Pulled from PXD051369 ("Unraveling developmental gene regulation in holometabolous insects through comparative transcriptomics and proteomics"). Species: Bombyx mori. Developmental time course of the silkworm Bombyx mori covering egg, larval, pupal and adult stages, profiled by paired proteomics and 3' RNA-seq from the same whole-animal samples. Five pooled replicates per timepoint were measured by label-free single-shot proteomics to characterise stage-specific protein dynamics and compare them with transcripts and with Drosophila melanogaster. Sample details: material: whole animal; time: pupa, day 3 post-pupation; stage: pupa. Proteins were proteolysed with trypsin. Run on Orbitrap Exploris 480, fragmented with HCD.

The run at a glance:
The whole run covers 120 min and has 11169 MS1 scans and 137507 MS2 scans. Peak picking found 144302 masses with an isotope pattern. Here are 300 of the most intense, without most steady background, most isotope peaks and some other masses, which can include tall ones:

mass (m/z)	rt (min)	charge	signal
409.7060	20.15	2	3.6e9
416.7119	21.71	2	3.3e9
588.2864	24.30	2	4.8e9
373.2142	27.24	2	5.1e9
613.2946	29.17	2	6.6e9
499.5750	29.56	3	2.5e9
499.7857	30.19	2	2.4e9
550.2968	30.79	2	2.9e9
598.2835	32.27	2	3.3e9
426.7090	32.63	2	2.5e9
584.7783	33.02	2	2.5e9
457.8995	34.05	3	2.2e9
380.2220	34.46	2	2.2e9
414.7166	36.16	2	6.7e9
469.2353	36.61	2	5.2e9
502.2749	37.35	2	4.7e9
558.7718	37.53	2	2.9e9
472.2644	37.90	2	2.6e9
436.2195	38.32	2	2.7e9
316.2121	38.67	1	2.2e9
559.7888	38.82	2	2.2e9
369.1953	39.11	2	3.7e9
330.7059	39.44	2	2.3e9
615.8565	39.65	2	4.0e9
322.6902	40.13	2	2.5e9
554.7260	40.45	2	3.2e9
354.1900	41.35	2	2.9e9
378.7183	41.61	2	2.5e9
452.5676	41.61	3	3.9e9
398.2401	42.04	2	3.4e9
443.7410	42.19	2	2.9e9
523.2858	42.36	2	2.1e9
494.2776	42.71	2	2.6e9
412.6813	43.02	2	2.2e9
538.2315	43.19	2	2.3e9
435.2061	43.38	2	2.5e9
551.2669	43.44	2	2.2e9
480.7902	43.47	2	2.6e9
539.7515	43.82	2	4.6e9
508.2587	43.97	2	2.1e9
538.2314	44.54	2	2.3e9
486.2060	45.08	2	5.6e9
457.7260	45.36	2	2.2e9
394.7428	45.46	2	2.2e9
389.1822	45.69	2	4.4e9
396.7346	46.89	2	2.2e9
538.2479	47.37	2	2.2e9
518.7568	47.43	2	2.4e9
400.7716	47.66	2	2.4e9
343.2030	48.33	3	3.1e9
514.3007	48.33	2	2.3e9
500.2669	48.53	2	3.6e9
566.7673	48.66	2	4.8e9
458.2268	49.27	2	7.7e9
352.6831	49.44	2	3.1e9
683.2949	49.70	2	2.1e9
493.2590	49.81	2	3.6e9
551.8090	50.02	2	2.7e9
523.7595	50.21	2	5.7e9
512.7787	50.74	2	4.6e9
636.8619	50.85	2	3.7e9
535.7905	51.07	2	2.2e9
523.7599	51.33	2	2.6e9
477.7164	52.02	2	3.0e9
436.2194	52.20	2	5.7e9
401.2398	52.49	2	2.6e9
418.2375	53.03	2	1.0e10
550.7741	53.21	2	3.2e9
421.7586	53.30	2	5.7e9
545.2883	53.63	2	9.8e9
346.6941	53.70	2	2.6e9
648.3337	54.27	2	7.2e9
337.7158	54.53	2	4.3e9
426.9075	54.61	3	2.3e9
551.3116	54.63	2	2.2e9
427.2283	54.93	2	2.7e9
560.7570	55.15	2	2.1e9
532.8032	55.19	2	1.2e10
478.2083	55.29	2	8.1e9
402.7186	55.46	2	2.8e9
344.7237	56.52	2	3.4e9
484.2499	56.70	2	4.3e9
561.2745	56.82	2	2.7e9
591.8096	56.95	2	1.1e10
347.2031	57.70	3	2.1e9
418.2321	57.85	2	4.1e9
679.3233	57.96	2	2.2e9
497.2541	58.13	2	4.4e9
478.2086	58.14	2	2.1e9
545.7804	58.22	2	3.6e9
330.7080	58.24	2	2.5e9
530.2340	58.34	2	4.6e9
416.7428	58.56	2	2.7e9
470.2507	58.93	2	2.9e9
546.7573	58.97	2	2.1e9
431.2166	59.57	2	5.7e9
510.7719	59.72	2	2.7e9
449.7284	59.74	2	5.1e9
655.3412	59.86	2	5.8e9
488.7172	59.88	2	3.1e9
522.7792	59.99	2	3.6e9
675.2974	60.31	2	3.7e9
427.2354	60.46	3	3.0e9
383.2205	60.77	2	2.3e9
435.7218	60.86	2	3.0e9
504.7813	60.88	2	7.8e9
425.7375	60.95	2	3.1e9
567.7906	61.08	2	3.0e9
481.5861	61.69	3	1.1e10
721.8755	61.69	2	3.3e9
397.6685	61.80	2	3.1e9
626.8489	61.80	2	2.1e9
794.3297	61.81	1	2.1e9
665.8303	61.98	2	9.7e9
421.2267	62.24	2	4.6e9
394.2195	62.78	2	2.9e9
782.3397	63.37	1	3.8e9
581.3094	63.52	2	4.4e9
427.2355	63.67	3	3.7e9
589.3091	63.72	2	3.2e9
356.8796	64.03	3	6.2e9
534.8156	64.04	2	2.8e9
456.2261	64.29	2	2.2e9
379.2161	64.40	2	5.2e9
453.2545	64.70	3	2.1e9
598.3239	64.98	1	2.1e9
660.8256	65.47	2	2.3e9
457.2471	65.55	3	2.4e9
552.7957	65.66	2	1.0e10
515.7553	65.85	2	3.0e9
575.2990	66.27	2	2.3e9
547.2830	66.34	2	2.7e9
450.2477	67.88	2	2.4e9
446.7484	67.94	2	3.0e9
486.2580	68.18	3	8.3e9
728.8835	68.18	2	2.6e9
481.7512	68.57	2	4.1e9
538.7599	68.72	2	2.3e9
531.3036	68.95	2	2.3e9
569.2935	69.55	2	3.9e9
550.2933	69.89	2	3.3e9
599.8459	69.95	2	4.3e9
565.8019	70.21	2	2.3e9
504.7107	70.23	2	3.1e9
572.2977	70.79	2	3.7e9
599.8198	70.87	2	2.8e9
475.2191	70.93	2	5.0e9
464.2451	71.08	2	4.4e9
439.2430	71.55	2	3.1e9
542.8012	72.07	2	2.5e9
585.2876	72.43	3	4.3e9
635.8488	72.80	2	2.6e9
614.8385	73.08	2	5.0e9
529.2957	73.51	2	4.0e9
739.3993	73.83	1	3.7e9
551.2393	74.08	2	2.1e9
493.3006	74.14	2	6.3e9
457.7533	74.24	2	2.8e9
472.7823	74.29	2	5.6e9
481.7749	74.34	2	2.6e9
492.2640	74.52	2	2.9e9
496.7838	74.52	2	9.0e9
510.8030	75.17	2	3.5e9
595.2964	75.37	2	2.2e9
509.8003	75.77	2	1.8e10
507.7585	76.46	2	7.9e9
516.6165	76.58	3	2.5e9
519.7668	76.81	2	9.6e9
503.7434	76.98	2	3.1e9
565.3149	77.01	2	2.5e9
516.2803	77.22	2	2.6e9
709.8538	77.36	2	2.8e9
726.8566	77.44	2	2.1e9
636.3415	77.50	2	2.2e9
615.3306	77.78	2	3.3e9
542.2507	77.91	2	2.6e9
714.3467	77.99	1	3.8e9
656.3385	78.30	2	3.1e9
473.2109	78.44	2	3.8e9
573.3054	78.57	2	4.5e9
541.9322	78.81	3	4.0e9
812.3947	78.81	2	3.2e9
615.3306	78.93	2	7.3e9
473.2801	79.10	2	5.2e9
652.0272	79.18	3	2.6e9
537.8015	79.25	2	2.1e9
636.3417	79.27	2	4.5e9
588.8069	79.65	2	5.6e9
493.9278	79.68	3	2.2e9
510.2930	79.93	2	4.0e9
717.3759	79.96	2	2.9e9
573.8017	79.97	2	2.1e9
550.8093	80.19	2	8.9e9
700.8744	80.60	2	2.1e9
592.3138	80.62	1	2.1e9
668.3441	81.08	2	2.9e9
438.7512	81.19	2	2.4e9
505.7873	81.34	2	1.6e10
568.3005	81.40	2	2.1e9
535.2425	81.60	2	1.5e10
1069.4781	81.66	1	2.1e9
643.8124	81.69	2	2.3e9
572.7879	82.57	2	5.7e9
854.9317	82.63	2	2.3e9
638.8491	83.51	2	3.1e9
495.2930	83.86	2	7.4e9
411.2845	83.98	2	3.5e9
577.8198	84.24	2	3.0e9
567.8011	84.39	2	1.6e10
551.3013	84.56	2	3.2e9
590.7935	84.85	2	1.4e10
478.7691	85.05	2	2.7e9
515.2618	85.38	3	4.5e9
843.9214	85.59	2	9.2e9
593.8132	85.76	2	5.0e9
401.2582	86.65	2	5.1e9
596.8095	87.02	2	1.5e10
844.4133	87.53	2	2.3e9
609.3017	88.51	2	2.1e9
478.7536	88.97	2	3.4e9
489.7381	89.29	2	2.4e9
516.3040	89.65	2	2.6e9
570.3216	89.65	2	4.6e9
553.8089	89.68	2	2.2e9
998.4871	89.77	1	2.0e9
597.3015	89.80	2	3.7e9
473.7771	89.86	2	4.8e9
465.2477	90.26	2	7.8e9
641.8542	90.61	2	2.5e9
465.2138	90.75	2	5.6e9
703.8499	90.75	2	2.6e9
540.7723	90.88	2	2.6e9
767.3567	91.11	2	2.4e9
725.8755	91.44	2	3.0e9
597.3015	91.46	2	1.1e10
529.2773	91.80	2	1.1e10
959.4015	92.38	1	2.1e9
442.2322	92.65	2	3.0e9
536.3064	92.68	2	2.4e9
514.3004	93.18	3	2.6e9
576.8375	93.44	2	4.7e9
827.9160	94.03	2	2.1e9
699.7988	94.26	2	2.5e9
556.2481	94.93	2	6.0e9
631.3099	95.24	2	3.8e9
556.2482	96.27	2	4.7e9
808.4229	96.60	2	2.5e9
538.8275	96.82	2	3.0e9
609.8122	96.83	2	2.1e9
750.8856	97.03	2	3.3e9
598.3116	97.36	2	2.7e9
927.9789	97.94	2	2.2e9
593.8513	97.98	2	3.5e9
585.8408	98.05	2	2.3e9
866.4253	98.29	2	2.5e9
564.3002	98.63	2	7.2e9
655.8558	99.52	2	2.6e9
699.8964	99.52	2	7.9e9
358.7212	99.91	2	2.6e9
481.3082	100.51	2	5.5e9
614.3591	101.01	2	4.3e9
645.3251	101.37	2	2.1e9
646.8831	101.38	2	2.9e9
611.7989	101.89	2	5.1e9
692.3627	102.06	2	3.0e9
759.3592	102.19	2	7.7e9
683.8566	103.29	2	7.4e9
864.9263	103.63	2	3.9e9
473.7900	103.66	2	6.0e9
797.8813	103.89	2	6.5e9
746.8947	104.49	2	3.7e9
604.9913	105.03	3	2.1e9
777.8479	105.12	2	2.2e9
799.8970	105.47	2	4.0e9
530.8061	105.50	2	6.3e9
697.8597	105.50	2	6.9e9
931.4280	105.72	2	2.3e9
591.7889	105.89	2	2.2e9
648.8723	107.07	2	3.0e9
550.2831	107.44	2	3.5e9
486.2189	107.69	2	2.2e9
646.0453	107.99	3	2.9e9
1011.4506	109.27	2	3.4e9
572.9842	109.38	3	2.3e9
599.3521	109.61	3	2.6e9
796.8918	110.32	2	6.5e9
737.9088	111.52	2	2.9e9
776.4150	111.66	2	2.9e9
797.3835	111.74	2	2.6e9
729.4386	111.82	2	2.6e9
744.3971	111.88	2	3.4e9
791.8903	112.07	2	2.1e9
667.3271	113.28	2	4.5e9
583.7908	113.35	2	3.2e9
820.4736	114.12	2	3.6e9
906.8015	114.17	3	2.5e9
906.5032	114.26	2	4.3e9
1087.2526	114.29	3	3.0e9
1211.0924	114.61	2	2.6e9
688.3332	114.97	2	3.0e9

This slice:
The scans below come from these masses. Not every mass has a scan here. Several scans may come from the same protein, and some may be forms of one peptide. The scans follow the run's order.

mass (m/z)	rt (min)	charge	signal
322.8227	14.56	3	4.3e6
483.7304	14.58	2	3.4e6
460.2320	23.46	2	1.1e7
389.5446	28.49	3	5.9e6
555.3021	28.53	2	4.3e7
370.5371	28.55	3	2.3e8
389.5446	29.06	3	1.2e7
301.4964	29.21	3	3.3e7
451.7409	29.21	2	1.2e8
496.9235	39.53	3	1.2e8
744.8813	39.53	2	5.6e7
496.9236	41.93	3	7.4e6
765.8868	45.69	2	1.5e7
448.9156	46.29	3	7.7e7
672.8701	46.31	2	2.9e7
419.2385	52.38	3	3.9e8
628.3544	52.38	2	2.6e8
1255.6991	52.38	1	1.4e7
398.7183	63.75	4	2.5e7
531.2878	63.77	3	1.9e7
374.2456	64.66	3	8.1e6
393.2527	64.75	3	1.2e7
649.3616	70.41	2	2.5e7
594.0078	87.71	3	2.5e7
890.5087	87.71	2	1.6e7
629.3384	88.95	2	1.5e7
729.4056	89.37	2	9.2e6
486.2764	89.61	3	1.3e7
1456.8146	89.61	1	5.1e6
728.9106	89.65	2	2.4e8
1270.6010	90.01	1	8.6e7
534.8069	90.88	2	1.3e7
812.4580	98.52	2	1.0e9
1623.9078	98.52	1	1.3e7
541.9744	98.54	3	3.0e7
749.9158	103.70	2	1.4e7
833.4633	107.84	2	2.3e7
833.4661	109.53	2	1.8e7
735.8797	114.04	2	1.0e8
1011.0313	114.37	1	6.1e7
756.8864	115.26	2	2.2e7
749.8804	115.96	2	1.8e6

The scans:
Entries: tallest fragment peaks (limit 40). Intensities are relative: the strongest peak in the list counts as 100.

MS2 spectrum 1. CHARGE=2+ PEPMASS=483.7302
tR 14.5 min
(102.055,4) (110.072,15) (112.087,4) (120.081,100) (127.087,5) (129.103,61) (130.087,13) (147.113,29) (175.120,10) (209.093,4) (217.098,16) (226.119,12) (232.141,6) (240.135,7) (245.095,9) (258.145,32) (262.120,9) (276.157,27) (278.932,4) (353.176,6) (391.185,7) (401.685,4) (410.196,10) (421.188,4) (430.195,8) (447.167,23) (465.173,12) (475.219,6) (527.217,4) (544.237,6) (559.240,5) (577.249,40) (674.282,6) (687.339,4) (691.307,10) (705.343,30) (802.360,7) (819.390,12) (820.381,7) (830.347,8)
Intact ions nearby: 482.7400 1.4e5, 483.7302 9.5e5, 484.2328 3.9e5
Annotated peaks: y1+ +K = 147.113, y2+ +E = 276.157, y3+ +D = 391.185, y5+ +GE = 577.249, y6+ +K = 705.343, y6++ = 353.176, y7+ +N = 819.390, y7++ = 410.196, b2+ +FN = 262.120, b6+ = 691.307, y1-H2O+ = 129.103, y1-NH3+ = 130.087, y2-H2O+ = 258.145, y5-H2O+ = 559.240, y6-H2O+ = 687.339, y7-NH3+ = 802.360, y7-NH3++ = 401.685, b2-NH3+ = 245.095, b6-NH3+ = 674.282, precursor-NH3++ = 475.219, int KGED = 430.195, E immonium = 102.055, F immonium = 120.081
Assignment: FNKGEDEK
Conf.: firm

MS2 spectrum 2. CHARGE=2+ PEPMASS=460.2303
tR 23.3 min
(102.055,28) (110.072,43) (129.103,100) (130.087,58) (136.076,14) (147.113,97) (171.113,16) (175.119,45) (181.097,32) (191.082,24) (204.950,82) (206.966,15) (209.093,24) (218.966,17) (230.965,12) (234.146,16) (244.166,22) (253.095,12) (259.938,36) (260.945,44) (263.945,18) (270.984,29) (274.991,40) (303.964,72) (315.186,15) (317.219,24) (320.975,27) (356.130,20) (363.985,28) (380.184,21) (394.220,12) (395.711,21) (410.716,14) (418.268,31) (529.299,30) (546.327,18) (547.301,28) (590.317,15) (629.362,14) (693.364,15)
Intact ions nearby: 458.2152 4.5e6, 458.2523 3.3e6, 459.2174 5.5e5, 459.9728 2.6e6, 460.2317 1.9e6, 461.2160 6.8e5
Annotated peaks: y1+ +K = 147.113, y3+ +GI = 317.219, y4+ +T = 418.268, y5+ +Q = 546.327, y6+ +M[Oxidation] = 693.364, y7++ +P = 395.711, y1-H2O+ = 129.103, y1-NH3+ = 130.087, y5-NH3+ = 529.299, y6-CH4SO+ = 629.362, b2-H2O+ = 209.093, b3-H2O+ = 356.130, a1+ = 102.055
Assignment: EPM[Oxidation]QTGIK
Conf.: firm

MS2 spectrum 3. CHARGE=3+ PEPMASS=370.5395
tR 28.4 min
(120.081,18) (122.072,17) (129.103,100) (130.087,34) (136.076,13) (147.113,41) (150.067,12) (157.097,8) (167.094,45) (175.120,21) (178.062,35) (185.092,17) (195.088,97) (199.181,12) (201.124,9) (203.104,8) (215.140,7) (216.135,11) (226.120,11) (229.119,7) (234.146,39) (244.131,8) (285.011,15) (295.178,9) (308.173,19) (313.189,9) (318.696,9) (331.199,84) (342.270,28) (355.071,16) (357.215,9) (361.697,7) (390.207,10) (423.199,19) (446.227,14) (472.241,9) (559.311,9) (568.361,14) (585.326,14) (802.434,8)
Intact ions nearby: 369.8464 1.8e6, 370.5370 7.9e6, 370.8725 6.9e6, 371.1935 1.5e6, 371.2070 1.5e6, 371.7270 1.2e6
Annotated peaks: y1+ +K = 147.113, y2+ +S = 234.146, y3+ +P = 331.199, y4+ +D = 446.227, y5+ +L = 559.311, y7+ +DK = 802.434, b2+ +GH = 195.088, b3+ +L = 308.173, b4+ +D = 423.199, b7++ +KLD = 390.207, y1-H2O+ = 129.103, y1-NH3+ = 130.087, y2-H2O+ = 216.135, y3-H2O+ = 313.189, y3-H2O++ = 157.097, a2+ = 167.094, int PS = 185.092, int LD-CO = 201.124, int LD = 229.119, int DK = 244.131, int LDK = 357.215, int DKLD = 472.241
Assignment: GHLDKLDPSK
Conf.: good

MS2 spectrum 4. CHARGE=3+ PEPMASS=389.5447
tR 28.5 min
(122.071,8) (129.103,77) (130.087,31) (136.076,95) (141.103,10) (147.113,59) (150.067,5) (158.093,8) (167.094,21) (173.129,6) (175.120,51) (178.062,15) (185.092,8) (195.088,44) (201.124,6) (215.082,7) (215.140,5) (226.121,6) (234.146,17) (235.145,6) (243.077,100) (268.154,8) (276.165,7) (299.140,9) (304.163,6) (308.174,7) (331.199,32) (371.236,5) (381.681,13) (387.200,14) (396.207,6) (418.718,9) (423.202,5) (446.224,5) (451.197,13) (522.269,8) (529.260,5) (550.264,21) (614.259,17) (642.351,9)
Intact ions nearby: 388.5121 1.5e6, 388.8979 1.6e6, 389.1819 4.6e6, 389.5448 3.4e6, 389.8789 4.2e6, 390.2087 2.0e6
Relative to scan 3, the neutral mass is about 57.02 Da heavier. Shared peaks include scan 3's b2+, b3+, b4+, y1+, y2+, y3+ and y4+. Moved by the same mass, divided by the ion's charge: scan 3's b7++ to 418.718.
Annotated peaks: y1+ +K = 147.113, y2+ +S = 234.146, y3+ +P = 331.199, y4+ +D = 446.224, b2+ +GH = 195.088, b3+ +L = 308.174, b4+ +D = 423.202, b7++ +K[Carbamidomethyl]LD = 418.718, y1-H2O+ = 129.103, y1-NH3+ = 130.087, a2+ = 167.094, int DK[Carbamidomethyl]LD = 529.260
Assignment: GHLDK[Carbamidomethyl]LDPSK
Conf.: fair

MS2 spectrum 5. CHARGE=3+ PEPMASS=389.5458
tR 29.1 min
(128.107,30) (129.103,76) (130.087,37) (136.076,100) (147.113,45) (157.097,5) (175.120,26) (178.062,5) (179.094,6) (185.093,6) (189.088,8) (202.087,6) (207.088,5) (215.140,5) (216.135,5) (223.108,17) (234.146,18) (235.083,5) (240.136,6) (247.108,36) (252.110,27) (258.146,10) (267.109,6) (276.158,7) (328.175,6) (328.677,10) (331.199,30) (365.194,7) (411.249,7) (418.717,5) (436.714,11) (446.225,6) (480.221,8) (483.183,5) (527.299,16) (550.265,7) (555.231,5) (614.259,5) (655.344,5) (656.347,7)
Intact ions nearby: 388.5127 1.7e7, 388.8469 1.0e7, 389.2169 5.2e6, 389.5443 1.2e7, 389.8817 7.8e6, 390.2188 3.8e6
Annotated peaks: y1+ +K = 147.113, y2+ +S = 234.146, y3+ +P = 331.199, y4+ +D = 446.225, b2+ +[Carbamidomethyl]-GH = 252.110, b3+ +L = 365.194, b4+ +D = 480.221, b7++ +KLD = 418.717, y1-H2O+ = 129.103, y1-NH3+ = 130.087, y2-H2O+ = 216.135, y3-H2O++ = 157.097
Assignment: [Carbamidomethyl]-GHLDKLDPSK
Conf.: tentative
Alternative assignments: GH[Carbamidomethyl]LDKLDPSK (speculative)
The doubt is over which residue is modified.

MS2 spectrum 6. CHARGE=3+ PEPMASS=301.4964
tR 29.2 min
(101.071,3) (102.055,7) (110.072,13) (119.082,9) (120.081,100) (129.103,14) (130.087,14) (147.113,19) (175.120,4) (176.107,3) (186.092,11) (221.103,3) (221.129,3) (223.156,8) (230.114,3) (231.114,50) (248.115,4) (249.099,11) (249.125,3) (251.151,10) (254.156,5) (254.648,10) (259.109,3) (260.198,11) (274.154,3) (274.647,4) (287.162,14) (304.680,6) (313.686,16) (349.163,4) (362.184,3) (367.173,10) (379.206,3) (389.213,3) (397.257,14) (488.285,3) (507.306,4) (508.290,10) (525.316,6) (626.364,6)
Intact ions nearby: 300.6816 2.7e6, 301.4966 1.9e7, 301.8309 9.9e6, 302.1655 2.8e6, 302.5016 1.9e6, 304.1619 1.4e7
Annotated peaks: y1+ +K = 147.113, y2+ +I = 260.198, y3+ +H = 397.257, y4+ +Q = 525.316, y5+ +T = 626.364, y5++ = 313.686, y1-H2O+ = 129.103, y1-NH3+ = 130.087, y4-H2O+ = 507.306, y4-NH3+ = 508.290, y4-NH3++ = 254.648, y5-H2O++ = 304.680, b2-H2O+ = 259.109, a1+ = 102.055, a2+ = 249.125, int HI-CO = 223.156, int TQ = 230.114, int HI = 251.151, int TQH-H2O = 349.163, int TQH = 367.173, Q immonium = 101.071, H immonium = 110.072, F immonium = 120.081
Assignment: EFTQHIK
Conf.: firm

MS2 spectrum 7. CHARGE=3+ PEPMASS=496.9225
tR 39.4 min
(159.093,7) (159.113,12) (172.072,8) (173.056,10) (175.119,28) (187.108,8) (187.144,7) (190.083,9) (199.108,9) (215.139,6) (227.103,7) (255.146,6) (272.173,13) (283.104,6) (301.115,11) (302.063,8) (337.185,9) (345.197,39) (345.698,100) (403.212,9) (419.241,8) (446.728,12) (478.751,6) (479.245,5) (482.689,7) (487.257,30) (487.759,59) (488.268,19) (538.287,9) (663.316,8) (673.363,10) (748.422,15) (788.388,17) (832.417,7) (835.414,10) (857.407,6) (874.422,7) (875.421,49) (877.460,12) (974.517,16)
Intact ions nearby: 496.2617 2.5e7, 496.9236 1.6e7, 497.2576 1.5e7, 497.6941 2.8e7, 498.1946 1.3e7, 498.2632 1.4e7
Annotated peaks: y7+ = 748.422, y8+ +E = 877.460, y9+ +P = 974.517, y9++ = 487.759, y10++ +T = 538.287, b2+ +DG = 173.056, b3+ +Q = 301.115, y9-NH3++ = 479.245, b3-H2O+ = 283.104, b13-NH3++ = 663.316
Assignment: DGQITPESDASLKK
Conf.: good

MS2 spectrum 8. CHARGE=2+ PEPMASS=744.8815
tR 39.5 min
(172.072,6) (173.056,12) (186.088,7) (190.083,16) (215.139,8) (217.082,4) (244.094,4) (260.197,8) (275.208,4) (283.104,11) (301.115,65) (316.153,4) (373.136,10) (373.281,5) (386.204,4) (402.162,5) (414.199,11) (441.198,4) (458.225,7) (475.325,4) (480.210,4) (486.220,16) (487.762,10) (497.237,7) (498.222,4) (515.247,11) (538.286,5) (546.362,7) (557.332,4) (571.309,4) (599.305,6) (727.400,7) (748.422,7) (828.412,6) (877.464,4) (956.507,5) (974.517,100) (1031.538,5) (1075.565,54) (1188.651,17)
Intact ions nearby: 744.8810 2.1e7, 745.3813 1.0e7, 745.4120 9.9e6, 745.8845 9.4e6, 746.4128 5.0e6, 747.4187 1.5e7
Same neutral mass as scan 7, at another charge and at about the same time. The peaks in common include that scan's b2+, b3+, y7+, y8+, y9+, y9++ and y10++.
Annotated peaks: y2+ +KK = 275.208, y4+ +SL = 475.325, y5+ +A = 546.362, y7+ +SD = 748.422, y8+ +E = 877.464, y9+ +P = 974.517, y9++ = 487.762, y10+ +T = 1075.565, y10++ = 538.286, y11+ +I = 1188.651, b2+ +DG = 173.056, b3+ +Q = 301.115, b4+ +I = 414.199, b5+ +T = 515.247, y9-H2O+ = 956.507, b3-H2O+ = 283.104, b5-H2O+ = 497.237, b5-NH3+ = 498.222, a4+ = 386.204, int GQ = 186.088, int IT = 215.139, int ES = 217.082
Assignment: DGQITPESDASLKK
Conf.: firm

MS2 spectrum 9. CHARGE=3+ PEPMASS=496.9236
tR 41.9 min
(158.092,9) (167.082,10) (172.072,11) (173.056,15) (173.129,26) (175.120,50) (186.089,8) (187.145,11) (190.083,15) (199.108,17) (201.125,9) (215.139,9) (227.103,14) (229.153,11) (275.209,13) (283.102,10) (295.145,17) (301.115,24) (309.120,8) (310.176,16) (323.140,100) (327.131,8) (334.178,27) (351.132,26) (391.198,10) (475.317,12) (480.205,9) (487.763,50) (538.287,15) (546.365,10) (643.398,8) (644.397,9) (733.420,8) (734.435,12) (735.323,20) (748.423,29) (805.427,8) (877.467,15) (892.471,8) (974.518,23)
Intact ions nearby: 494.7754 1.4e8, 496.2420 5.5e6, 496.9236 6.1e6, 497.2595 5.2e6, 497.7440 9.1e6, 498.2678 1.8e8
Same neutral mass as scan 8, at another charge, but 2 min later. The peaks in common include scan 8's b3+, y2+, y5+, y7+, y8+, y9+, y9++ and y10++.
Annotated peaks: y2+ +KK = 275.209, y5+ +ASL = 546.365, y7+ +SD = 748.423, y8+ +E = 877.467, y9+ +P = 974.518, y9++ = 487.763, y10++ +T = 538.287, b2+ +DG = 173.056, b3+ +Q = 301.115, b3-H2O+ = 283.102
Assignment: DGQITPESDASLKK
Conf.: firm

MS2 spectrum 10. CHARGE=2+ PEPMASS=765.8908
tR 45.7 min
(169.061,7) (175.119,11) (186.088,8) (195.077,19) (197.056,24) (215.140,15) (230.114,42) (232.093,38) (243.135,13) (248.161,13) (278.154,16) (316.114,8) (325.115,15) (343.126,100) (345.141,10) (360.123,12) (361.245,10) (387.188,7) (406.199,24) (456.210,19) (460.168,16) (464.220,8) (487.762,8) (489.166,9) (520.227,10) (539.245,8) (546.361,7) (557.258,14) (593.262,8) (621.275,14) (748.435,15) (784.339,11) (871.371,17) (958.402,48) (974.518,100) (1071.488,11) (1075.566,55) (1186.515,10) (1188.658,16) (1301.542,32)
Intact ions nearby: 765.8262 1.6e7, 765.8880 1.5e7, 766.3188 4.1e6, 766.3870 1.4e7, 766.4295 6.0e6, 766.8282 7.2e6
Annotated peaks: y5+ = 546.361, y9+ = 974.518, y9++ = 487.762, y10+ +T = 1075.566, y11+ +I = 1188.658, b3+ +[Acetyl]-DGQ = 343.126, b4+ +I = 456.210, b5+ +T = 557.258, b2-H2O+ = 197.056, b3-H2O+ = 325.115, b5-H2O+ = 539.245, int GQ = 186.088, int IT = 215.140, int DASL = 387.188
Assignment: [Acetyl]-DGQITPESDASLKK
Conf.: speculative

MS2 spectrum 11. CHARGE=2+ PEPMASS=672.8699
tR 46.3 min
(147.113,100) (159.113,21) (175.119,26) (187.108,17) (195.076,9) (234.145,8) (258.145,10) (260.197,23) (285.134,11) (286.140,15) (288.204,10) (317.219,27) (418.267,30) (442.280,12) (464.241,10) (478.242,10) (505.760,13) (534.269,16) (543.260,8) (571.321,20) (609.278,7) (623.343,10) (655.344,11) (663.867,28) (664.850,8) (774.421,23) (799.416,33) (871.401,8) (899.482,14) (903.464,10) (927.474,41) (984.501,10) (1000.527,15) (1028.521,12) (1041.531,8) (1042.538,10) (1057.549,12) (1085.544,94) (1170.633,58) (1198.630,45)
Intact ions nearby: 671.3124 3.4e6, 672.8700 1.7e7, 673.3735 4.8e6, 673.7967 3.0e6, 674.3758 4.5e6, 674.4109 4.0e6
Relative to scan 2, the neutral mass is about 425.28 Da heavier. The peaks in common include that scan's y1+, y3+ and y4+.
Annotated peaks: y1+ +K = 147.113, y2+ +I = 260.197, y3+ +G = 317.219, y4+ +T = 418.267, y7+ +PMQ = 774.421, y8+ +E = 903.464, b2+ +VS = 187.108, b4+ +VR = 442.280, b5+ +E = 571.321, b7+ +PM = 799.416, b8+ +Q = 927.474, b8++ = 464.241, b9+ +T = 1028.521, b10+ +G = 1085.544, b11+ +I = 1198.630, y9-NH3+ = 1042.538, b9-H2O++ = 505.760, b10-H2O++ = 534.269, a2+ = 159.113, a8+ = 899.482, a9+ = 1000.527, a10+ = 1057.549, a11+ = 1170.633, precursor-H2O++ = 663.867
Assignment: VSVREPMQTGIK
Conf.: firm

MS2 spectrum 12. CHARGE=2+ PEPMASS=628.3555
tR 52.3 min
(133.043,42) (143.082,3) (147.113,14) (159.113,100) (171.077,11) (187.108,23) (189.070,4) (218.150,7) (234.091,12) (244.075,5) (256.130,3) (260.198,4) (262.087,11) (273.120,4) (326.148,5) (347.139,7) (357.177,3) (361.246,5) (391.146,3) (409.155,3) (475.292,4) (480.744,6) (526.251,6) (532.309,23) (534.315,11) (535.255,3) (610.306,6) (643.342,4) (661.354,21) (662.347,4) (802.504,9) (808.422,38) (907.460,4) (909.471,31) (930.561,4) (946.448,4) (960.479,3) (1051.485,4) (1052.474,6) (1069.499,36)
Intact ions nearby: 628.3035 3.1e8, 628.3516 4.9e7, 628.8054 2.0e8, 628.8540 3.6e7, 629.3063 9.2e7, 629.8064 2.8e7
Annotated peaks: y1+ +K = 147.113, y2+ +A = 218.150, y8+ = 802.504, y9+ +Q = 930.561, y10++ +H = 534.315, b3+ +TSH = 326.148, b2-H2O+ = 171.077, b9-H2O+ = 907.460
Assignment: TSHQGLLSTIAK
Conf.: good
Further peaks fit a co-eluting peptide: SVC[Carbamidomethyl]TFEGNTLK [z=2] - b2+ = 187.108, y2+ = 260.198, b3+ = 347.139, y3+ = 361.246, y4+ = 475.292, y5+ = 532.309, y6+ = 661.354, y7+ = 808.422, y8+ = 909.471, y9+ = 1069.499

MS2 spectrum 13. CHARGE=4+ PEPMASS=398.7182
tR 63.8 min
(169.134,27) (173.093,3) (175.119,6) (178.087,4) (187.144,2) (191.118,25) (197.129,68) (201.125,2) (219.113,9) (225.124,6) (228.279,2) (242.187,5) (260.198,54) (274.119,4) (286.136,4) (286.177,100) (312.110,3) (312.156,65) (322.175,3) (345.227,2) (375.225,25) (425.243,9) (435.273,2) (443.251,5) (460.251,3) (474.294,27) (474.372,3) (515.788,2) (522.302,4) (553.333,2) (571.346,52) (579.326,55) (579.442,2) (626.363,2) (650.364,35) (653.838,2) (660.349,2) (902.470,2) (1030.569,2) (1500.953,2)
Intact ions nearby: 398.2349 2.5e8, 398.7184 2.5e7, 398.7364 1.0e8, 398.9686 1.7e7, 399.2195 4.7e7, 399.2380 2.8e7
Annotated peaks: y2+ +IK = 260.198, y5+ +TQH = 626.363, y7+ +EF = 902.470, y8+ +K = 1030.569, y8++ = 515.788, y10++ +FE = 653.838, b3+ +ITA = 286.177, y2-H2O+ = 242.187, b2-H2O+ = 197.129, a2+ = 187.144
Assignment: ITAFEKEFTQHIK
Conf.: good

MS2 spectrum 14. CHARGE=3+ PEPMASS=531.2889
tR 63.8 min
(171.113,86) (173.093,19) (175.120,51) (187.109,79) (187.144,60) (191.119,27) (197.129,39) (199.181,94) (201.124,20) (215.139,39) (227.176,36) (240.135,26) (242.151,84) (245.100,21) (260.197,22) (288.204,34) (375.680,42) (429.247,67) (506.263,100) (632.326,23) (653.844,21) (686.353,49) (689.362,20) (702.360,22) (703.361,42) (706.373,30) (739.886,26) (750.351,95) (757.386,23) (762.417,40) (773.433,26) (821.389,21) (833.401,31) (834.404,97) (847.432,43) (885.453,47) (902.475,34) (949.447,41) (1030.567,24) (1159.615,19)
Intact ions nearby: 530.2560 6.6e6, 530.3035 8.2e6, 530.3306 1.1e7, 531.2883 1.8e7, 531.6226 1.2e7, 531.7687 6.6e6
The same neutral mass as scan 13, at another charge and at about the same time. Recurring here: scan 13's y2+, y7+, y8+ and y10++.
Annotated peaks: y2+ +IK = 260.197, y6+ = 773.433, y7+ +E = 902.475, y8+ +K = 1030.567, y9+ +E = 1159.615, y10++ +F = 653.844, y11++ +A = 689.362, y12++ +T = 739.886, b2+ +IT = 215.139, y7-NH3+ = 885.453, b2-H2O+ = 197.129, a2+ = 187.144, int KEFT = 506.263
Assignment: ITAFEKEFTQHIK
Conf.: firm

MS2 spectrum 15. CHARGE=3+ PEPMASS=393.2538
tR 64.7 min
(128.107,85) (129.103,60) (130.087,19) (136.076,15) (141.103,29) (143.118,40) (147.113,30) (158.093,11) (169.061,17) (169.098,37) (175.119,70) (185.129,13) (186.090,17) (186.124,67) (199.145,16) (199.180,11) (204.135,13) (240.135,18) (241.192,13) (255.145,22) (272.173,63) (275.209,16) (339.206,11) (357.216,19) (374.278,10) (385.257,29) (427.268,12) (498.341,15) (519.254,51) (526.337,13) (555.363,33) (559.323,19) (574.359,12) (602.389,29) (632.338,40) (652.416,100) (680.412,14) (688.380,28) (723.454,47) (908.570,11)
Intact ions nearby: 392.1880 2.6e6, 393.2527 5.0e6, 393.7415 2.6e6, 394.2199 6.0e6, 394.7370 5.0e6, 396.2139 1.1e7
Annotated peaks: y1+ +R = 175.119, y2+ +P = 272.173, y3+ +I = 385.257, y4+ +I = 498.341, y5+ +G = 555.363, y6+ +P = 652.416, y7+ +A = 723.454, y8+ +K[Carbamidomethyl] = 908.570, b5+ = 526.337, b7+ +PG = 680.412, y1-NH3+ = 158.093, y2-NH3+ = 255.145, a2+ = 129.103, int AP-CO = 141.103, int AP = 169.098, int APGI = 339.206, int GIK[Carbamidomethyl]A = 427.268
Assignment: VGIK[Carbamidomethyl]APGIIPR
Conf.: fair
Alternative assignments: [Carbamidomethyl]-VGIKAPGIIPR (speculative)
The doubt is over which residue is modified.

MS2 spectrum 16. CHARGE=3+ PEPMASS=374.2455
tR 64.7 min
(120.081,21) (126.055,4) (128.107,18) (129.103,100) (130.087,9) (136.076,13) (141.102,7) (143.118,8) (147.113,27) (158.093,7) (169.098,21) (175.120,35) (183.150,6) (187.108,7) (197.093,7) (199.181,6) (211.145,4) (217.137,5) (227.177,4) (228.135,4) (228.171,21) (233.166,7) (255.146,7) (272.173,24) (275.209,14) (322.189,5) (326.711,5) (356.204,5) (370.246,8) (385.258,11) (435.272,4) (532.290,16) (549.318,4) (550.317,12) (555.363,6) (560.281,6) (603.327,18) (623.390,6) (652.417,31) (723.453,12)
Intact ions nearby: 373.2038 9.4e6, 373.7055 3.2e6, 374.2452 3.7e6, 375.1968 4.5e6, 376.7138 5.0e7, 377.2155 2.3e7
Annotated peaks: y1+ +R = 175.120, y2+ +P = 272.173, y3+ +I = 385.258, y5+ +GI = 555.363, y6+ +P = 652.417, y6++ = 326.711, y7+ +A = 723.453, b7+ = 623.390, y1-NH3+ = 158.093, y2-NH3+ = 255.146, a2+ = 129.103, int AP-CO = 141.102, int AP = 169.098, int IP-CO = 183.150, int II-CO = 199.181, int IP = 211.145, int II = 227.177, int GIKA = 370.246
Assignment: VGIKAPGIIPR
Conf.: firm

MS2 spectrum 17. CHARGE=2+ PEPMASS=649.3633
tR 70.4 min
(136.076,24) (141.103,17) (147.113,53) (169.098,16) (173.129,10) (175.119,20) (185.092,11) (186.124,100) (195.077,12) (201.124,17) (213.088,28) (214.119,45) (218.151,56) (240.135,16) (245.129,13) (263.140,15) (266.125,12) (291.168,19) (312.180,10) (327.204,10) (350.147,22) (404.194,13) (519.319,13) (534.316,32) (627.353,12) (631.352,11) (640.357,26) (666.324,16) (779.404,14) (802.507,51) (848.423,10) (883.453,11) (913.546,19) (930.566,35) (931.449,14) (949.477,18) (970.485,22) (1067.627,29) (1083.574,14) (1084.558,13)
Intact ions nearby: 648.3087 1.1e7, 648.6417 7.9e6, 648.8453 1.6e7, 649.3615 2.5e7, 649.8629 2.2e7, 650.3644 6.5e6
Against scan 12, this peptide measures about 42.02 Da heavier. Shared peaks include that scan's y1+, y2+, y8+, y9+ and y10++.
Annotated peaks: y1+ +K = 147.113, y2+ +A = 218.151, y5+ +STI = 519.319, y8+ +GLL = 802.507, y9+ +Q = 930.566, y10+ +H = 1067.627, y10++ = 534.316, b6+ = 666.324, b7+ +L = 779.404, y2-NH3+ = 201.124, y9-NH3+ = 913.546, b2-H2O+ = 213.088, b3-H2O+ = 350.147, b8-H2O+ = 848.423, b9-H2O+ = 949.477, precursor-H2O++ = 640.357, int HQ = 266.125
Assignment: [Acetyl]-TSHQGLLSTIAK
Conf.: fair

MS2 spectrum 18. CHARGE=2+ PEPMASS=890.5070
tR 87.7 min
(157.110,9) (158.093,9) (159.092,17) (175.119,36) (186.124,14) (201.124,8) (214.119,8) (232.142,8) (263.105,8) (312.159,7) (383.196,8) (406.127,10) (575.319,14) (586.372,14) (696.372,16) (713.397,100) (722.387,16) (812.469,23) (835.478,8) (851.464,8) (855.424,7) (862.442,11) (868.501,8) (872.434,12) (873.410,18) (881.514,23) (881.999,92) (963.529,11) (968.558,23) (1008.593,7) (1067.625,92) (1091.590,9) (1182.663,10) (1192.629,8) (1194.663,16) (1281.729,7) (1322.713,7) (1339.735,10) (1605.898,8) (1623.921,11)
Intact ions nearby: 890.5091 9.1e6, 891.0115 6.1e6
Annotated peaks: y1+ +R = 175.119, y2+ +G = 232.142, y5+ +QIL = 586.372, y9+ = 968.558, y10+ +V = 1067.625, y11+ +D = 1182.663, y12+ +V = 1281.729, y16+ = 1623.921, b7+ = 713.397, b8+ +V = 812.469, b10+ +PV = 1008.593, b12+ +GE = 1194.663, b13+ +Q = 1322.713, b16+ +ILG = 1605.898, y1-H2O+ = 157.110, y1-NH3+ = 158.093, b7-NH3+ = 696.372, precursor-H2O++ = 881.514, precursor-NH3++ = 881.999, int DVP = 312.159, int PVGE = 383.196
Assignment: RTGAIVDVPVGEQILGR
Conf.: firm

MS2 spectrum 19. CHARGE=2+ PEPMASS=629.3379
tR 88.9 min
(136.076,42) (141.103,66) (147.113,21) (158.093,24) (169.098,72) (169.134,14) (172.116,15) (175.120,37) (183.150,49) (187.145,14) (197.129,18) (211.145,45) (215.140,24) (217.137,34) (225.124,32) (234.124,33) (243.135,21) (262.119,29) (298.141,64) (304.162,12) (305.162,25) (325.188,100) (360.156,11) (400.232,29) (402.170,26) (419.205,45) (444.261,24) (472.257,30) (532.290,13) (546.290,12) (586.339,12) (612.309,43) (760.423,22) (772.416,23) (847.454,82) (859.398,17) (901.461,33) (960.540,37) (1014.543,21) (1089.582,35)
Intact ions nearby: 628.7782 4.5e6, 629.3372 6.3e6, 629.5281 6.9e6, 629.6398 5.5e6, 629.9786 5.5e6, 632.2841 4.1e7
Annotated peaks: y1+ +R = 175.120, y2+ +E = 304.162, y4+ +LE = 546.290, y6+ +TI = 760.423, y7+ +S = 847.454, y8+ +I = 960.540, y9+ +E = 1089.582, b2+ +[Delta:H(2)C(2)]-AA = 169.098, b3+ +E = 298.141, y1-NH3+ = 158.093, y8-NH3++ = 472.257, a2+ = 141.103
Assignment: [Delta:H(2)C(2)]-AAEISTILEER
Conf.: fair

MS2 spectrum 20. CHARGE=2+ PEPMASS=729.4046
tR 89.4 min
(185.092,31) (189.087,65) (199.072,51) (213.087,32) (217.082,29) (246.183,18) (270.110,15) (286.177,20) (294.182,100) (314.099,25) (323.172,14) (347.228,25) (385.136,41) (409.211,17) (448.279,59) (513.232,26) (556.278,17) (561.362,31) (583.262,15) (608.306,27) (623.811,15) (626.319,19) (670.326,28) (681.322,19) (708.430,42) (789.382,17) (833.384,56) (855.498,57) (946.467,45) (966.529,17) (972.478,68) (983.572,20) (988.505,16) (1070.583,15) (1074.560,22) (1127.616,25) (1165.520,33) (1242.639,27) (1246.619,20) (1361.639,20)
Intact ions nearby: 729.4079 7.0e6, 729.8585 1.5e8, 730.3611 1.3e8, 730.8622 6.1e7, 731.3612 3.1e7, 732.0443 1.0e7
Annotated peaks: none
Assignment: no reliable match

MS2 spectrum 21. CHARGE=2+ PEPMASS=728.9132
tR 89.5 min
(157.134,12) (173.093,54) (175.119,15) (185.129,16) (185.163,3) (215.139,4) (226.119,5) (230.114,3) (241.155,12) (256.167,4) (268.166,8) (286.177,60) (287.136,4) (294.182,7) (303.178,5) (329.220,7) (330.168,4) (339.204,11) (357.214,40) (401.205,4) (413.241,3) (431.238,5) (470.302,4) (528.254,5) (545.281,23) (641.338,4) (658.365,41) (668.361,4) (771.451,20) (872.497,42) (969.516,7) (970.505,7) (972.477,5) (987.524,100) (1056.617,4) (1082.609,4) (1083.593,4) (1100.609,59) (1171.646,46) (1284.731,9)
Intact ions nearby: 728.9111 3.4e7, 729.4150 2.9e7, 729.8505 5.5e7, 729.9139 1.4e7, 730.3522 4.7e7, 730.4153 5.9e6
Annotated peaks: y1+ +R = 175.119, y2+ +Q = 303.178, y3+ +Q = 431.238, y4+ +N = 545.281, y5+ +I = 658.365, y6+ +I = 771.451, y7+ +T = 872.497, y8+ +D = 987.524, y9+ +I = 1100.609, y10+ +A = 1171.646, y11+ +L = 1284.731, b2+ +TA = 173.093, b3+ +L = 286.177, b4+ +A = 357.214, b5+ +I = 470.302, y4-NH3+ = 528.254, y5-NH3+ = 641.338, y8-H2O+ = 969.516, y8-NH3+ = 970.505, b3-H2O+ = 268.166, b4-H2O+ = 339.204, b7-H2O+ = 668.361, a4+ = 329.220, int AL-CO = 157.134, int AL = 185.129, int TI = 215.139, int ALA = 256.167, int IDT = 330.168, int AIDT = 401.205, int LAID = 413.241
Assignment: TALAIDTIINQQR
Conf.: firm

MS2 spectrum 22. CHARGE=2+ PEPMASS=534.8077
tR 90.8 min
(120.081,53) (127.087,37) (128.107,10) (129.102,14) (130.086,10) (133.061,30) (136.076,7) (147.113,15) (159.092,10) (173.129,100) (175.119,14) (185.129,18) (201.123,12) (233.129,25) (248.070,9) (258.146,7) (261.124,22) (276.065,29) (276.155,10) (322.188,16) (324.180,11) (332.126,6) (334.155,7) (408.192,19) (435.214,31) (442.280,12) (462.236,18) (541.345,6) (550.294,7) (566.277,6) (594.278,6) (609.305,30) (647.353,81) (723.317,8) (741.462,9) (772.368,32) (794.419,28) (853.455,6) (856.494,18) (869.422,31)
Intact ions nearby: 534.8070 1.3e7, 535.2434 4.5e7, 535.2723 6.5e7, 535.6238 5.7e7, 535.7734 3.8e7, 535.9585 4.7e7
Annotated peaks: y1+ +R = 175.119, y4+ +PIG = 442.280, y5+ +V = 541.345, y7+ +SL = 741.462, y8+ +D = 856.494, a2+ = 185.129
Assignment: [Acetyl]-AVDSLVPIGR
Conf.: tentative

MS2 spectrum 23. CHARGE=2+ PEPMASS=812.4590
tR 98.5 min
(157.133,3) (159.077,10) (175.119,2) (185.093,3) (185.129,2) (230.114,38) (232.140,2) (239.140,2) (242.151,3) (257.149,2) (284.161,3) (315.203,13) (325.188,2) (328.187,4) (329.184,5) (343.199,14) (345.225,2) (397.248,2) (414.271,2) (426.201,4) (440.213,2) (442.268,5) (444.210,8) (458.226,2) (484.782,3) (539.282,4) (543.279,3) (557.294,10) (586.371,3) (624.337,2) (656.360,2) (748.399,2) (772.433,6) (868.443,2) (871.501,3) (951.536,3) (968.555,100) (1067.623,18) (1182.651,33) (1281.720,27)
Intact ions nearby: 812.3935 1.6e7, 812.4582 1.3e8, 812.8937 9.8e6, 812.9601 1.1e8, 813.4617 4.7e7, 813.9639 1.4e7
Against scan 18, this peptide measures about 156.10 Da lighter. The peaks in common include scan 18's y1+, y2+, y5+, y9+, y10+, y11+ and y12+. Moved by the same mass: that scan's b7+ to 557.294 (b6+ here), b8+ to 656.360 (b7+ here).
Annotated peaks: y1+ +R = 175.119, y2+ +G = 232.140, y3+ +L = 345.225, y5+ +QI = 586.371, y7+ +GE = 772.433, y8+ +V = 871.501, y9+ +P = 968.555, y9++ = 484.782, y10+ +V = 1067.623, y11+ +D = 1182.651, y12+ +V = 1281.720, b2+ +TG = 159.077, b3+ +A = 230.114, b4+ +I = 343.199, b5+ +V = 442.268, b6+ +D = 557.294, b7+ +V = 656.360, y9-NH3+ = 951.536, b4-H2O+ = 325.188, b6-H2O+ = 539.282, a4+ = 315.203, a5+ = 414.271, int AI-CO = 157.133, int AI = 185.129, int QI = 242.151, int IVD = 328.187, int PVGEQI = 624.337
Assignment: TGAIVDVPVGEQILGR
Conf.: firm

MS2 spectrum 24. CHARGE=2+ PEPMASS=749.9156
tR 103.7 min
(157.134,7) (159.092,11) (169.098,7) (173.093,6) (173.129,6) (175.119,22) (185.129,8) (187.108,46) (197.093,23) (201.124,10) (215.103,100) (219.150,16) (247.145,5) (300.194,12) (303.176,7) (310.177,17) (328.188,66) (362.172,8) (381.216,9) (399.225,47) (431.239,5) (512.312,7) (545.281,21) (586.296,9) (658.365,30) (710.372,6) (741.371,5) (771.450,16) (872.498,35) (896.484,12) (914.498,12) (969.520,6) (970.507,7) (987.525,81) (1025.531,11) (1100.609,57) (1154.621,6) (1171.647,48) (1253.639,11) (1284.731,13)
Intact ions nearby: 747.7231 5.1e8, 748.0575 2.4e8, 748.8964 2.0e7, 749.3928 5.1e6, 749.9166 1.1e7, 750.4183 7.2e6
Relative to scan 21, the neutral mass is about 42.00 Da heavier. Shared peaks include scan 21's y4+, y5+, y6+, y7+, y8+, y9+, y10+ and y11+. Moved by the same mass: scan 21's b2+ to 215.103, b3+ to 328.188, b4+ to 399.225, b5+ to 512.312.
Annotated peaks: y1+ +R = 175.119, y2+ +Q = 303.176, y3+ +Q = 431.239, y4+ +N = 545.281, y5+ +I = 658.365, y6+ +I = 771.450, y7+ +T = 872.498, y8+ +D = 987.525, y9+ +I = 1100.609, y10+ +A = 1171.647, y11+ +L = 1284.731, b2+ +[Acetyl]-TA = 215.103, b3+ +L = 328.188, b4+ +A = 399.225, b5+ +I = 512.312, y8-H2O+ = 969.520, y8-NH3+ = 970.507, y10-NH3+ = 1154.621, b2-H2O+ = 197.093, b3-H2O+ = 310.177, b4-H2O+ = 381.216, b7-H2O+ = 710.372, a2+ = 187.108, a3+ = 300.194, int AL-CO = 157.134, int AL = 185.129
Assignment: [Acetyl]-TALAIDTIINQQR
Conf.: fair

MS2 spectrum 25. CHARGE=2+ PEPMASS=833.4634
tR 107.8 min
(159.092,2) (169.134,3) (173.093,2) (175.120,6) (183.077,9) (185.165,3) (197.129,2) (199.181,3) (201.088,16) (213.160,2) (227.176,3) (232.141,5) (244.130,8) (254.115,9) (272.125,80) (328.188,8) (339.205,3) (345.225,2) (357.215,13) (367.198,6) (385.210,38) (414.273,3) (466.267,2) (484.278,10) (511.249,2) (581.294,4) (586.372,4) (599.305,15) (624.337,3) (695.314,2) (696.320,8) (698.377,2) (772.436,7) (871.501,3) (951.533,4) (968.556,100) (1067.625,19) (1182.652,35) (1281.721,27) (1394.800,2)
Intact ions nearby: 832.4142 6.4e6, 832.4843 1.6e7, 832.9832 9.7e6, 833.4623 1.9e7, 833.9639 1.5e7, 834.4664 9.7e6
Against scan 23, the neutral mass is about 42.01 Da heavier. The peaks in common include that scan's y3+, y5+, y7+, y8+, y9+, y10+, y11+ and y12+. Moved by the same mass: that scan's b2+ to 201.088, b3+ to 272.125, b4+ to 385.210, b5+ to 484.278, b6+ to 599.305.
Annotated peaks: y1+ +R = 175.120, y2+ +G = 232.141, y3+ +L = 345.225, y5+ +QI = 586.372, y7+ +GE = 772.436, y8+ +V = 871.501, y9+ +P = 968.556, y10+ +V = 1067.625, y11+ +D = 1182.652, y12+ +V = 1281.721, y13+ +I = 1394.800, b2+ +[Acetyl]-TG = 201.088, b3+ +A = 272.125, b4+ +I = 385.210, b5+ +V = 484.278, b6+ +D = 599.305, b7+ +V = 698.377, b2-H2O+ = 183.077, b3-H2O+ = 254.115, b4-H2O+ = 367.198, b5-H2O+ = 466.267, b6-H2O+ = 581.294, a2+ = 173.093, a3+ = 244.130, a4+ = 357.215, int VP-CO = 169.134, int IV-CO = 185.165, int VP = 197.129, int IL-CO = 199.181, int IV = 213.160, int IL = 227.176, int IVD = 328.188, int PVGEQ = 511.249, int PVGEQI = 624.337
Assignment: [Acetyl]-TGAIVDVPVGEQILGR
Conf.: good

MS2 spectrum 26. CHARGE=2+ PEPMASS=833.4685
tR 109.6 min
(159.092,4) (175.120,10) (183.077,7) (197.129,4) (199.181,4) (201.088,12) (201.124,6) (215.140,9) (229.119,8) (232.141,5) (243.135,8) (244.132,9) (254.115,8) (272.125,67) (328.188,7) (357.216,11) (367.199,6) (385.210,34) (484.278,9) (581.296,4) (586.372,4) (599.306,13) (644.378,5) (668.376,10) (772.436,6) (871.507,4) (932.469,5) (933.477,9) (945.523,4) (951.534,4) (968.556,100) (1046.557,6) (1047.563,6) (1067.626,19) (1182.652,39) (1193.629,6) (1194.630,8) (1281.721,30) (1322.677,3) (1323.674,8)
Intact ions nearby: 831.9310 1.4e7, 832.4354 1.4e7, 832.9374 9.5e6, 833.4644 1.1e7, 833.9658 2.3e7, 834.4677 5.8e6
Same precursor as scan 25, but 2 min later. The peaks in common include scan 25's y2+, y5+, y7+, y8+, y9+, y10+, y11+ and y12+.
Annotated peaks: y1+ +R = 175.120, y2+ +G = 232.141, y5+ +QIL = 586.372, y7+ +GE = 772.436, y8+ +V = 871.507, y9+ +P = 968.556, y10+ +V = 1067.626, y11+ +D = 1182.652, y12+ +V = 1281.721, b2+ +[Acetyl]-TG = 201.088, b3+ +A = 272.125, b4+ +I = 385.210, b5+ +V = 484.278, b6+ +D = 599.306, y9-NH3+ = 951.534, b2-H2O+ = 183.077, b3-H2O+ = 254.115, b4-H2O+ = 367.199, b6-H2O+ = 581.296, a3+ = 244.132, a4+ = 357.216, int VP = 197.129, int IVD = 328.188
Assignment: [Acetyl]-TGAIVDVPVGEQILGR
Conf.: fair

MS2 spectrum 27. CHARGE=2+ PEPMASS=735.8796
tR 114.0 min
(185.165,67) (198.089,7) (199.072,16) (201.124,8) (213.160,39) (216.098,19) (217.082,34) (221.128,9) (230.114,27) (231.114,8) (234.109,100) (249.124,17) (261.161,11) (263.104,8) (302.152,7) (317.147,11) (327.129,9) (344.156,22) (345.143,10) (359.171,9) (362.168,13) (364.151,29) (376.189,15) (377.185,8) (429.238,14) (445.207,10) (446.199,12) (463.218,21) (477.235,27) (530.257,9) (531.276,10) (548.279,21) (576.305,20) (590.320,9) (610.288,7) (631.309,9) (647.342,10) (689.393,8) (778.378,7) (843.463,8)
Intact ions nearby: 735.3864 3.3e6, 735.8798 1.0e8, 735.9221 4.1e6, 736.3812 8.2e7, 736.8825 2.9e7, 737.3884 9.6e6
Annotated peaks: y2+ +SQ = 234.109, y3+ +Q = 362.168, y4+ +T = 463.218, y5+ +F = 610.288, b2+ +IV = 213.160, b4+ +TD = 429.238, b5+ +F = 576.305, b6+ +L = 689.393, y2-H2O+ = 216.098, y2-NH3+ = 217.082, y3-H2O+ = 344.156, y3-NH3+ = 345.143, y4-H2O+ = 445.207, b8-H2O+ = 843.463, a2+ = 185.165, int VT = 201.124, int TF-CO = 221.128, int TQ = 230.114, int TF-H2O = 231.114, int TF = 249.124, int FL = 261.161, int DF = 263.104, int TQS = 317.147, int FTQ-H2O = 359.171, int TDF = 364.151, int DFL = 376.189, int FTQ = 377.185, int TDFL = 477.235
Assignment: IVTDFLATFTQSQ
Conf.: firm

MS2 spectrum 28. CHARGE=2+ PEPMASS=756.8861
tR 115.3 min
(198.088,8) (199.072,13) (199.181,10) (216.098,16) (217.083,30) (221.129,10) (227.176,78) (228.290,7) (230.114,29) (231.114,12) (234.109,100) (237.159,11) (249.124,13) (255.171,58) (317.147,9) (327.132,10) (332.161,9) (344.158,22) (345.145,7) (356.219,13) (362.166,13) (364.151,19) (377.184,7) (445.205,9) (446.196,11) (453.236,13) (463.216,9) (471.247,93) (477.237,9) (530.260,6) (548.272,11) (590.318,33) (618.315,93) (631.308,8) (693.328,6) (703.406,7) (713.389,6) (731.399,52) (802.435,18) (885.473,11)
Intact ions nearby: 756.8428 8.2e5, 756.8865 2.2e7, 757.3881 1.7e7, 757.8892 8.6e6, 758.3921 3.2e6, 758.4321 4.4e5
Against scan 27, the neutral mass is about 42.01 Da heavier. The peaks in common include scan 27's y2+, y3+ and y4+. Moved by the same mass: scan 27's b2+ to 255.171, b4+ to 471.247, b5+ to 618.315, b6+ to 731.399.
Annotated peaks: y2+ +SQ = 234.109, y3+ +Q = 362.166, y4+ +T = 463.216, b2+ +[Acetyl]-IV = 255.171, b3+ +T = 356.219, b4+ +D = 471.247, b5+ +F = 618.315, b6+ +L = 731.399, b7+ +A = 802.435, y2-H2O+ = 216.098, y2-NH3+ = 217.083, y3-H2O+ = 344.158, y3-NH3+ = 345.145, y4-H2O+ = 445.205, y6-H2O+ = 693.328, b2-H2O+ = 237.159, b4-H2O+ = 453.236, b6-H2O+ = 713.389, b8-H2O+ = 885.473, a2+ = 227.176, a5+ = 590.318, a6+ = 703.406, int TF-CO = 221.129, int TQ = 230.114, int TF-H2O = 231.114, int TF = 249.124, int TQS = 317.147, int TDF = 364.151, int FTQ = 377.184, int TDFL = 477.237
Assignment: [Acetyl]-IVTDFLATFTQSQ
Conf.: good

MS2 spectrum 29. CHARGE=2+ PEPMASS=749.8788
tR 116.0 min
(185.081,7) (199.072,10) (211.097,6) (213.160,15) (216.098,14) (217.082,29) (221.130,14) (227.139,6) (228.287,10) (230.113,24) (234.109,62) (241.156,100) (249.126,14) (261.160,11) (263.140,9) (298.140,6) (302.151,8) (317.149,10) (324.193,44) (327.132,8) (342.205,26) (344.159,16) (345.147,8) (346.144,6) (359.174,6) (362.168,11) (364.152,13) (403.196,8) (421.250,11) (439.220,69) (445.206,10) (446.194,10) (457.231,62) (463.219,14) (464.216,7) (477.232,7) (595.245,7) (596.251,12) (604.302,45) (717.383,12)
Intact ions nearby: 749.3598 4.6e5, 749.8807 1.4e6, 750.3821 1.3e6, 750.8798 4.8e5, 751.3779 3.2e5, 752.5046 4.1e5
Compared with scan 27, the neutral mass is about 28.00 Da heavier. Shared peaks include that scan's y2+, y3+ and y4+. Shifted by that mass: scan 27's b2+ to 241.156, b4+ to 457.231, b5+ to 604.302, b6+ to 717.383.
Annotated peaks: y2+ +SQ = 234.109, y3+ +Q = 362.168, y4+ +T = 463.219, b2+ +[Formyl]-IV = 241.156, b3+ +T = 342.205, b4+ +D = 457.231, b5+ +F = 604.302, b6+ +L = 717.383, y2-H2O+ = 216.098, y2-NH3+ = 217.082, y3-H2O+ = 344.159, y3-NH3+ = 345.147, y4-H2O+ = 445.206, y4-NH3+ = 446.194, b3-H2O+ = 324.193, b4-H2O+ = 439.220, a2+ = 213.160, int TF-CO = 221.130, int TQ = 230.113, int TF = 249.126, int FL = 261.160, int TQS = 317.149, int TDF = 364.152, int FTQS = 464.216, int TDFL = 477.232
Assignment: [Formyl]-IVTDFLATFTQSQ
Conf.: good

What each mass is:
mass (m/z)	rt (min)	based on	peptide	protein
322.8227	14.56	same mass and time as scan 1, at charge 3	FNKGEDEK	ATP synthase subunit alpha (Q2F5T3)
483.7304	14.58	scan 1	FNKGEDEK	ATP synthase subunit alpha (Q2F5T3)
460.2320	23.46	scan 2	EPM[Oxidation]QTGIK	ATP synthase subunit alpha (Q2F5T3)
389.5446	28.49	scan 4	GHLDK[Carbamidomethyl]LDPSK (uncertain)	ATP synthase subunit alpha (Q2F5T3), if the peptide is right
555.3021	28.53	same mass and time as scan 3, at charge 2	GHLDKLDPSK	ATP synthase subunit alpha (Q2F5T3)
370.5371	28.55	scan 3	GHLDKLDPSK	ATP synthase subunit alpha (Q2F5T3)
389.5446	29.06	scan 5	[Carbamidomethyl]-GHLDKLDPSK (only a guess)	ATP synthase subunit alpha (Q2F5T3), if the peptide is right
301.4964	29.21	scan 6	EFTQHIK	ATP synthase subunit alpha (Q2F5T3)
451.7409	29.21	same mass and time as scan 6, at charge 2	EFTQHIK	ATP synthase subunit alpha (Q2F5T3)
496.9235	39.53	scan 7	DGQITPESDASLKK	ATP synthase subunit alpha (Q2F5T3)
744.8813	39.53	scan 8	DGQITPESDASLKK	ATP synthase subunit alpha (Q2F5T3)
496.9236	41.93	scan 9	DGQITPESDASLKK	ATP synthase subunit alpha (Q2F5T3)
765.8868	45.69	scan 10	[Acetyl]-DGQITPESDASLKK (only a guess)	ATP synthase subunit alpha (Q2F5T3), if the peptide is right
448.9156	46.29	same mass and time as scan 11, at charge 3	VSVREPMQTGIK	ATP synthase subunit alpha (Q2F5T3)
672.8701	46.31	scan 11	VSVREPMQTGIK	ATP synthase subunit alpha (Q2F5T3)
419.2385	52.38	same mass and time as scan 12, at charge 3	TSHQGLLSTIAK	ATP synthase subunit alpha (Q2F5T3)
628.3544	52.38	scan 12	TSHQGLLSTIAK	ATP synthase subunit alpha (Q2F5T3)
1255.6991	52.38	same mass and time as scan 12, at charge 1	TSHQGLLSTIAK	ATP synthase subunit alpha (Q2F5T3)
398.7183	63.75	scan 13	ITAFEKEFTQHIK	ATP synthase subunit alpha (Q2F5T3)
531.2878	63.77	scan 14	ITAFEKEFTQHIK	ATP synthase subunit alpha (Q2F5T3)
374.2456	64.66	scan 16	VGIKAPGIIPR	ATP synthase subunit alpha (Q2F5T3)
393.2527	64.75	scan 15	VGIK[Carbamidomethyl]APGIIPR (site uncertain)	ATP synthase subunit alpha (Q2F5T3)
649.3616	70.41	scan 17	[Acetyl]-TSHQGLLSTIAK (uncertain)	ATP synthase subunit alpha (Q2F5T3), if the peptide is right
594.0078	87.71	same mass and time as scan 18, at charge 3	RTGAIVDVPVGEQILGR	ATP synthase subunit alpha (Q2F5T3)
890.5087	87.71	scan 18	RTGAIVDVPVGEQILGR	ATP synthase subunit alpha (Q2F5T3)
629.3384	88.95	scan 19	[Delta:H(2)C(2)]-AAEISTILEER (uncertain)	ATP synthase subunit alpha (Q2F5T3), if the peptide is right
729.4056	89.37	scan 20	unlabelled	-
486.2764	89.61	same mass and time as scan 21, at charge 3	TALAIDTIINQQR	ATP synthase subunit alpha (Q2F5T3)
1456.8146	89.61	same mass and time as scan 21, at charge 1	TALAIDTIINQQR	ATP synthase subunit alpha (Q2F5T3)
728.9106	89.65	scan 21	TALAIDTIINQQR	ATP synthase subunit alpha (Q2F5T3)
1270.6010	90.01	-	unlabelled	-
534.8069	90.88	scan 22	[Acetyl]-AVDSLVPIGR (only a guess)	ATP synthase subunit alpha (Q2F5T3), if the peptide is right
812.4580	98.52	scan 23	TGAIVDVPVGEQILGR	ATP synthase subunit alpha (Q2F5T3)
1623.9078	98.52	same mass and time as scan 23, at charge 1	TGAIVDVPVGEQILGR	ATP synthase subunit alpha (Q2F5T3)
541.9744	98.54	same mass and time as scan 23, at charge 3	TGAIVDVPVGEQILGR	ATP synthase subunit alpha (Q2F5T3)
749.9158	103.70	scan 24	[Acetyl]-TALAIDTIINQQR (uncertain)	ATP synthase subunit alpha (Q2F5T3), if the peptide is right
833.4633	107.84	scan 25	[Acetyl]-TGAIVDVPVGEQILGR	ATP synthase subunit alpha (Q2F5T3)
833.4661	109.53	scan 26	[Acetyl]-TGAIVDVPVGEQILGR (uncertain)	ATP synthase subunit alpha (Q2F5T3), if the peptide is right
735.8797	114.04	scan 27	IVTDFLATFTQSQ	ATP synthase subunit alpha (Q2F5T3)
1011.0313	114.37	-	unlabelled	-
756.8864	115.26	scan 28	[Acetyl]-IVTDFLATFTQSQ	ATP synthase subunit alpha (Q2F5T3)
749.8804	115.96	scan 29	[Formyl]-IVTDFLATFTQSQ	ATP synthase subunit alpha (Q2F5T3)

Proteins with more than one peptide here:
- Scans 1, 2, 3, 6, 7, 8, 9, 11, 12, 13, 14, 15, 16, 18, 21, 23, 25, 27, 28 and 29: 13 peptides of ATP synthase subunit alpha (692926, Q2F5T3). These scans cover residues 131-147, 170-192, 217-237 and 492-553 of its 553 residues. Scans 4, 5, 10, 17, 19, 22, 24 and 26 may belong here too.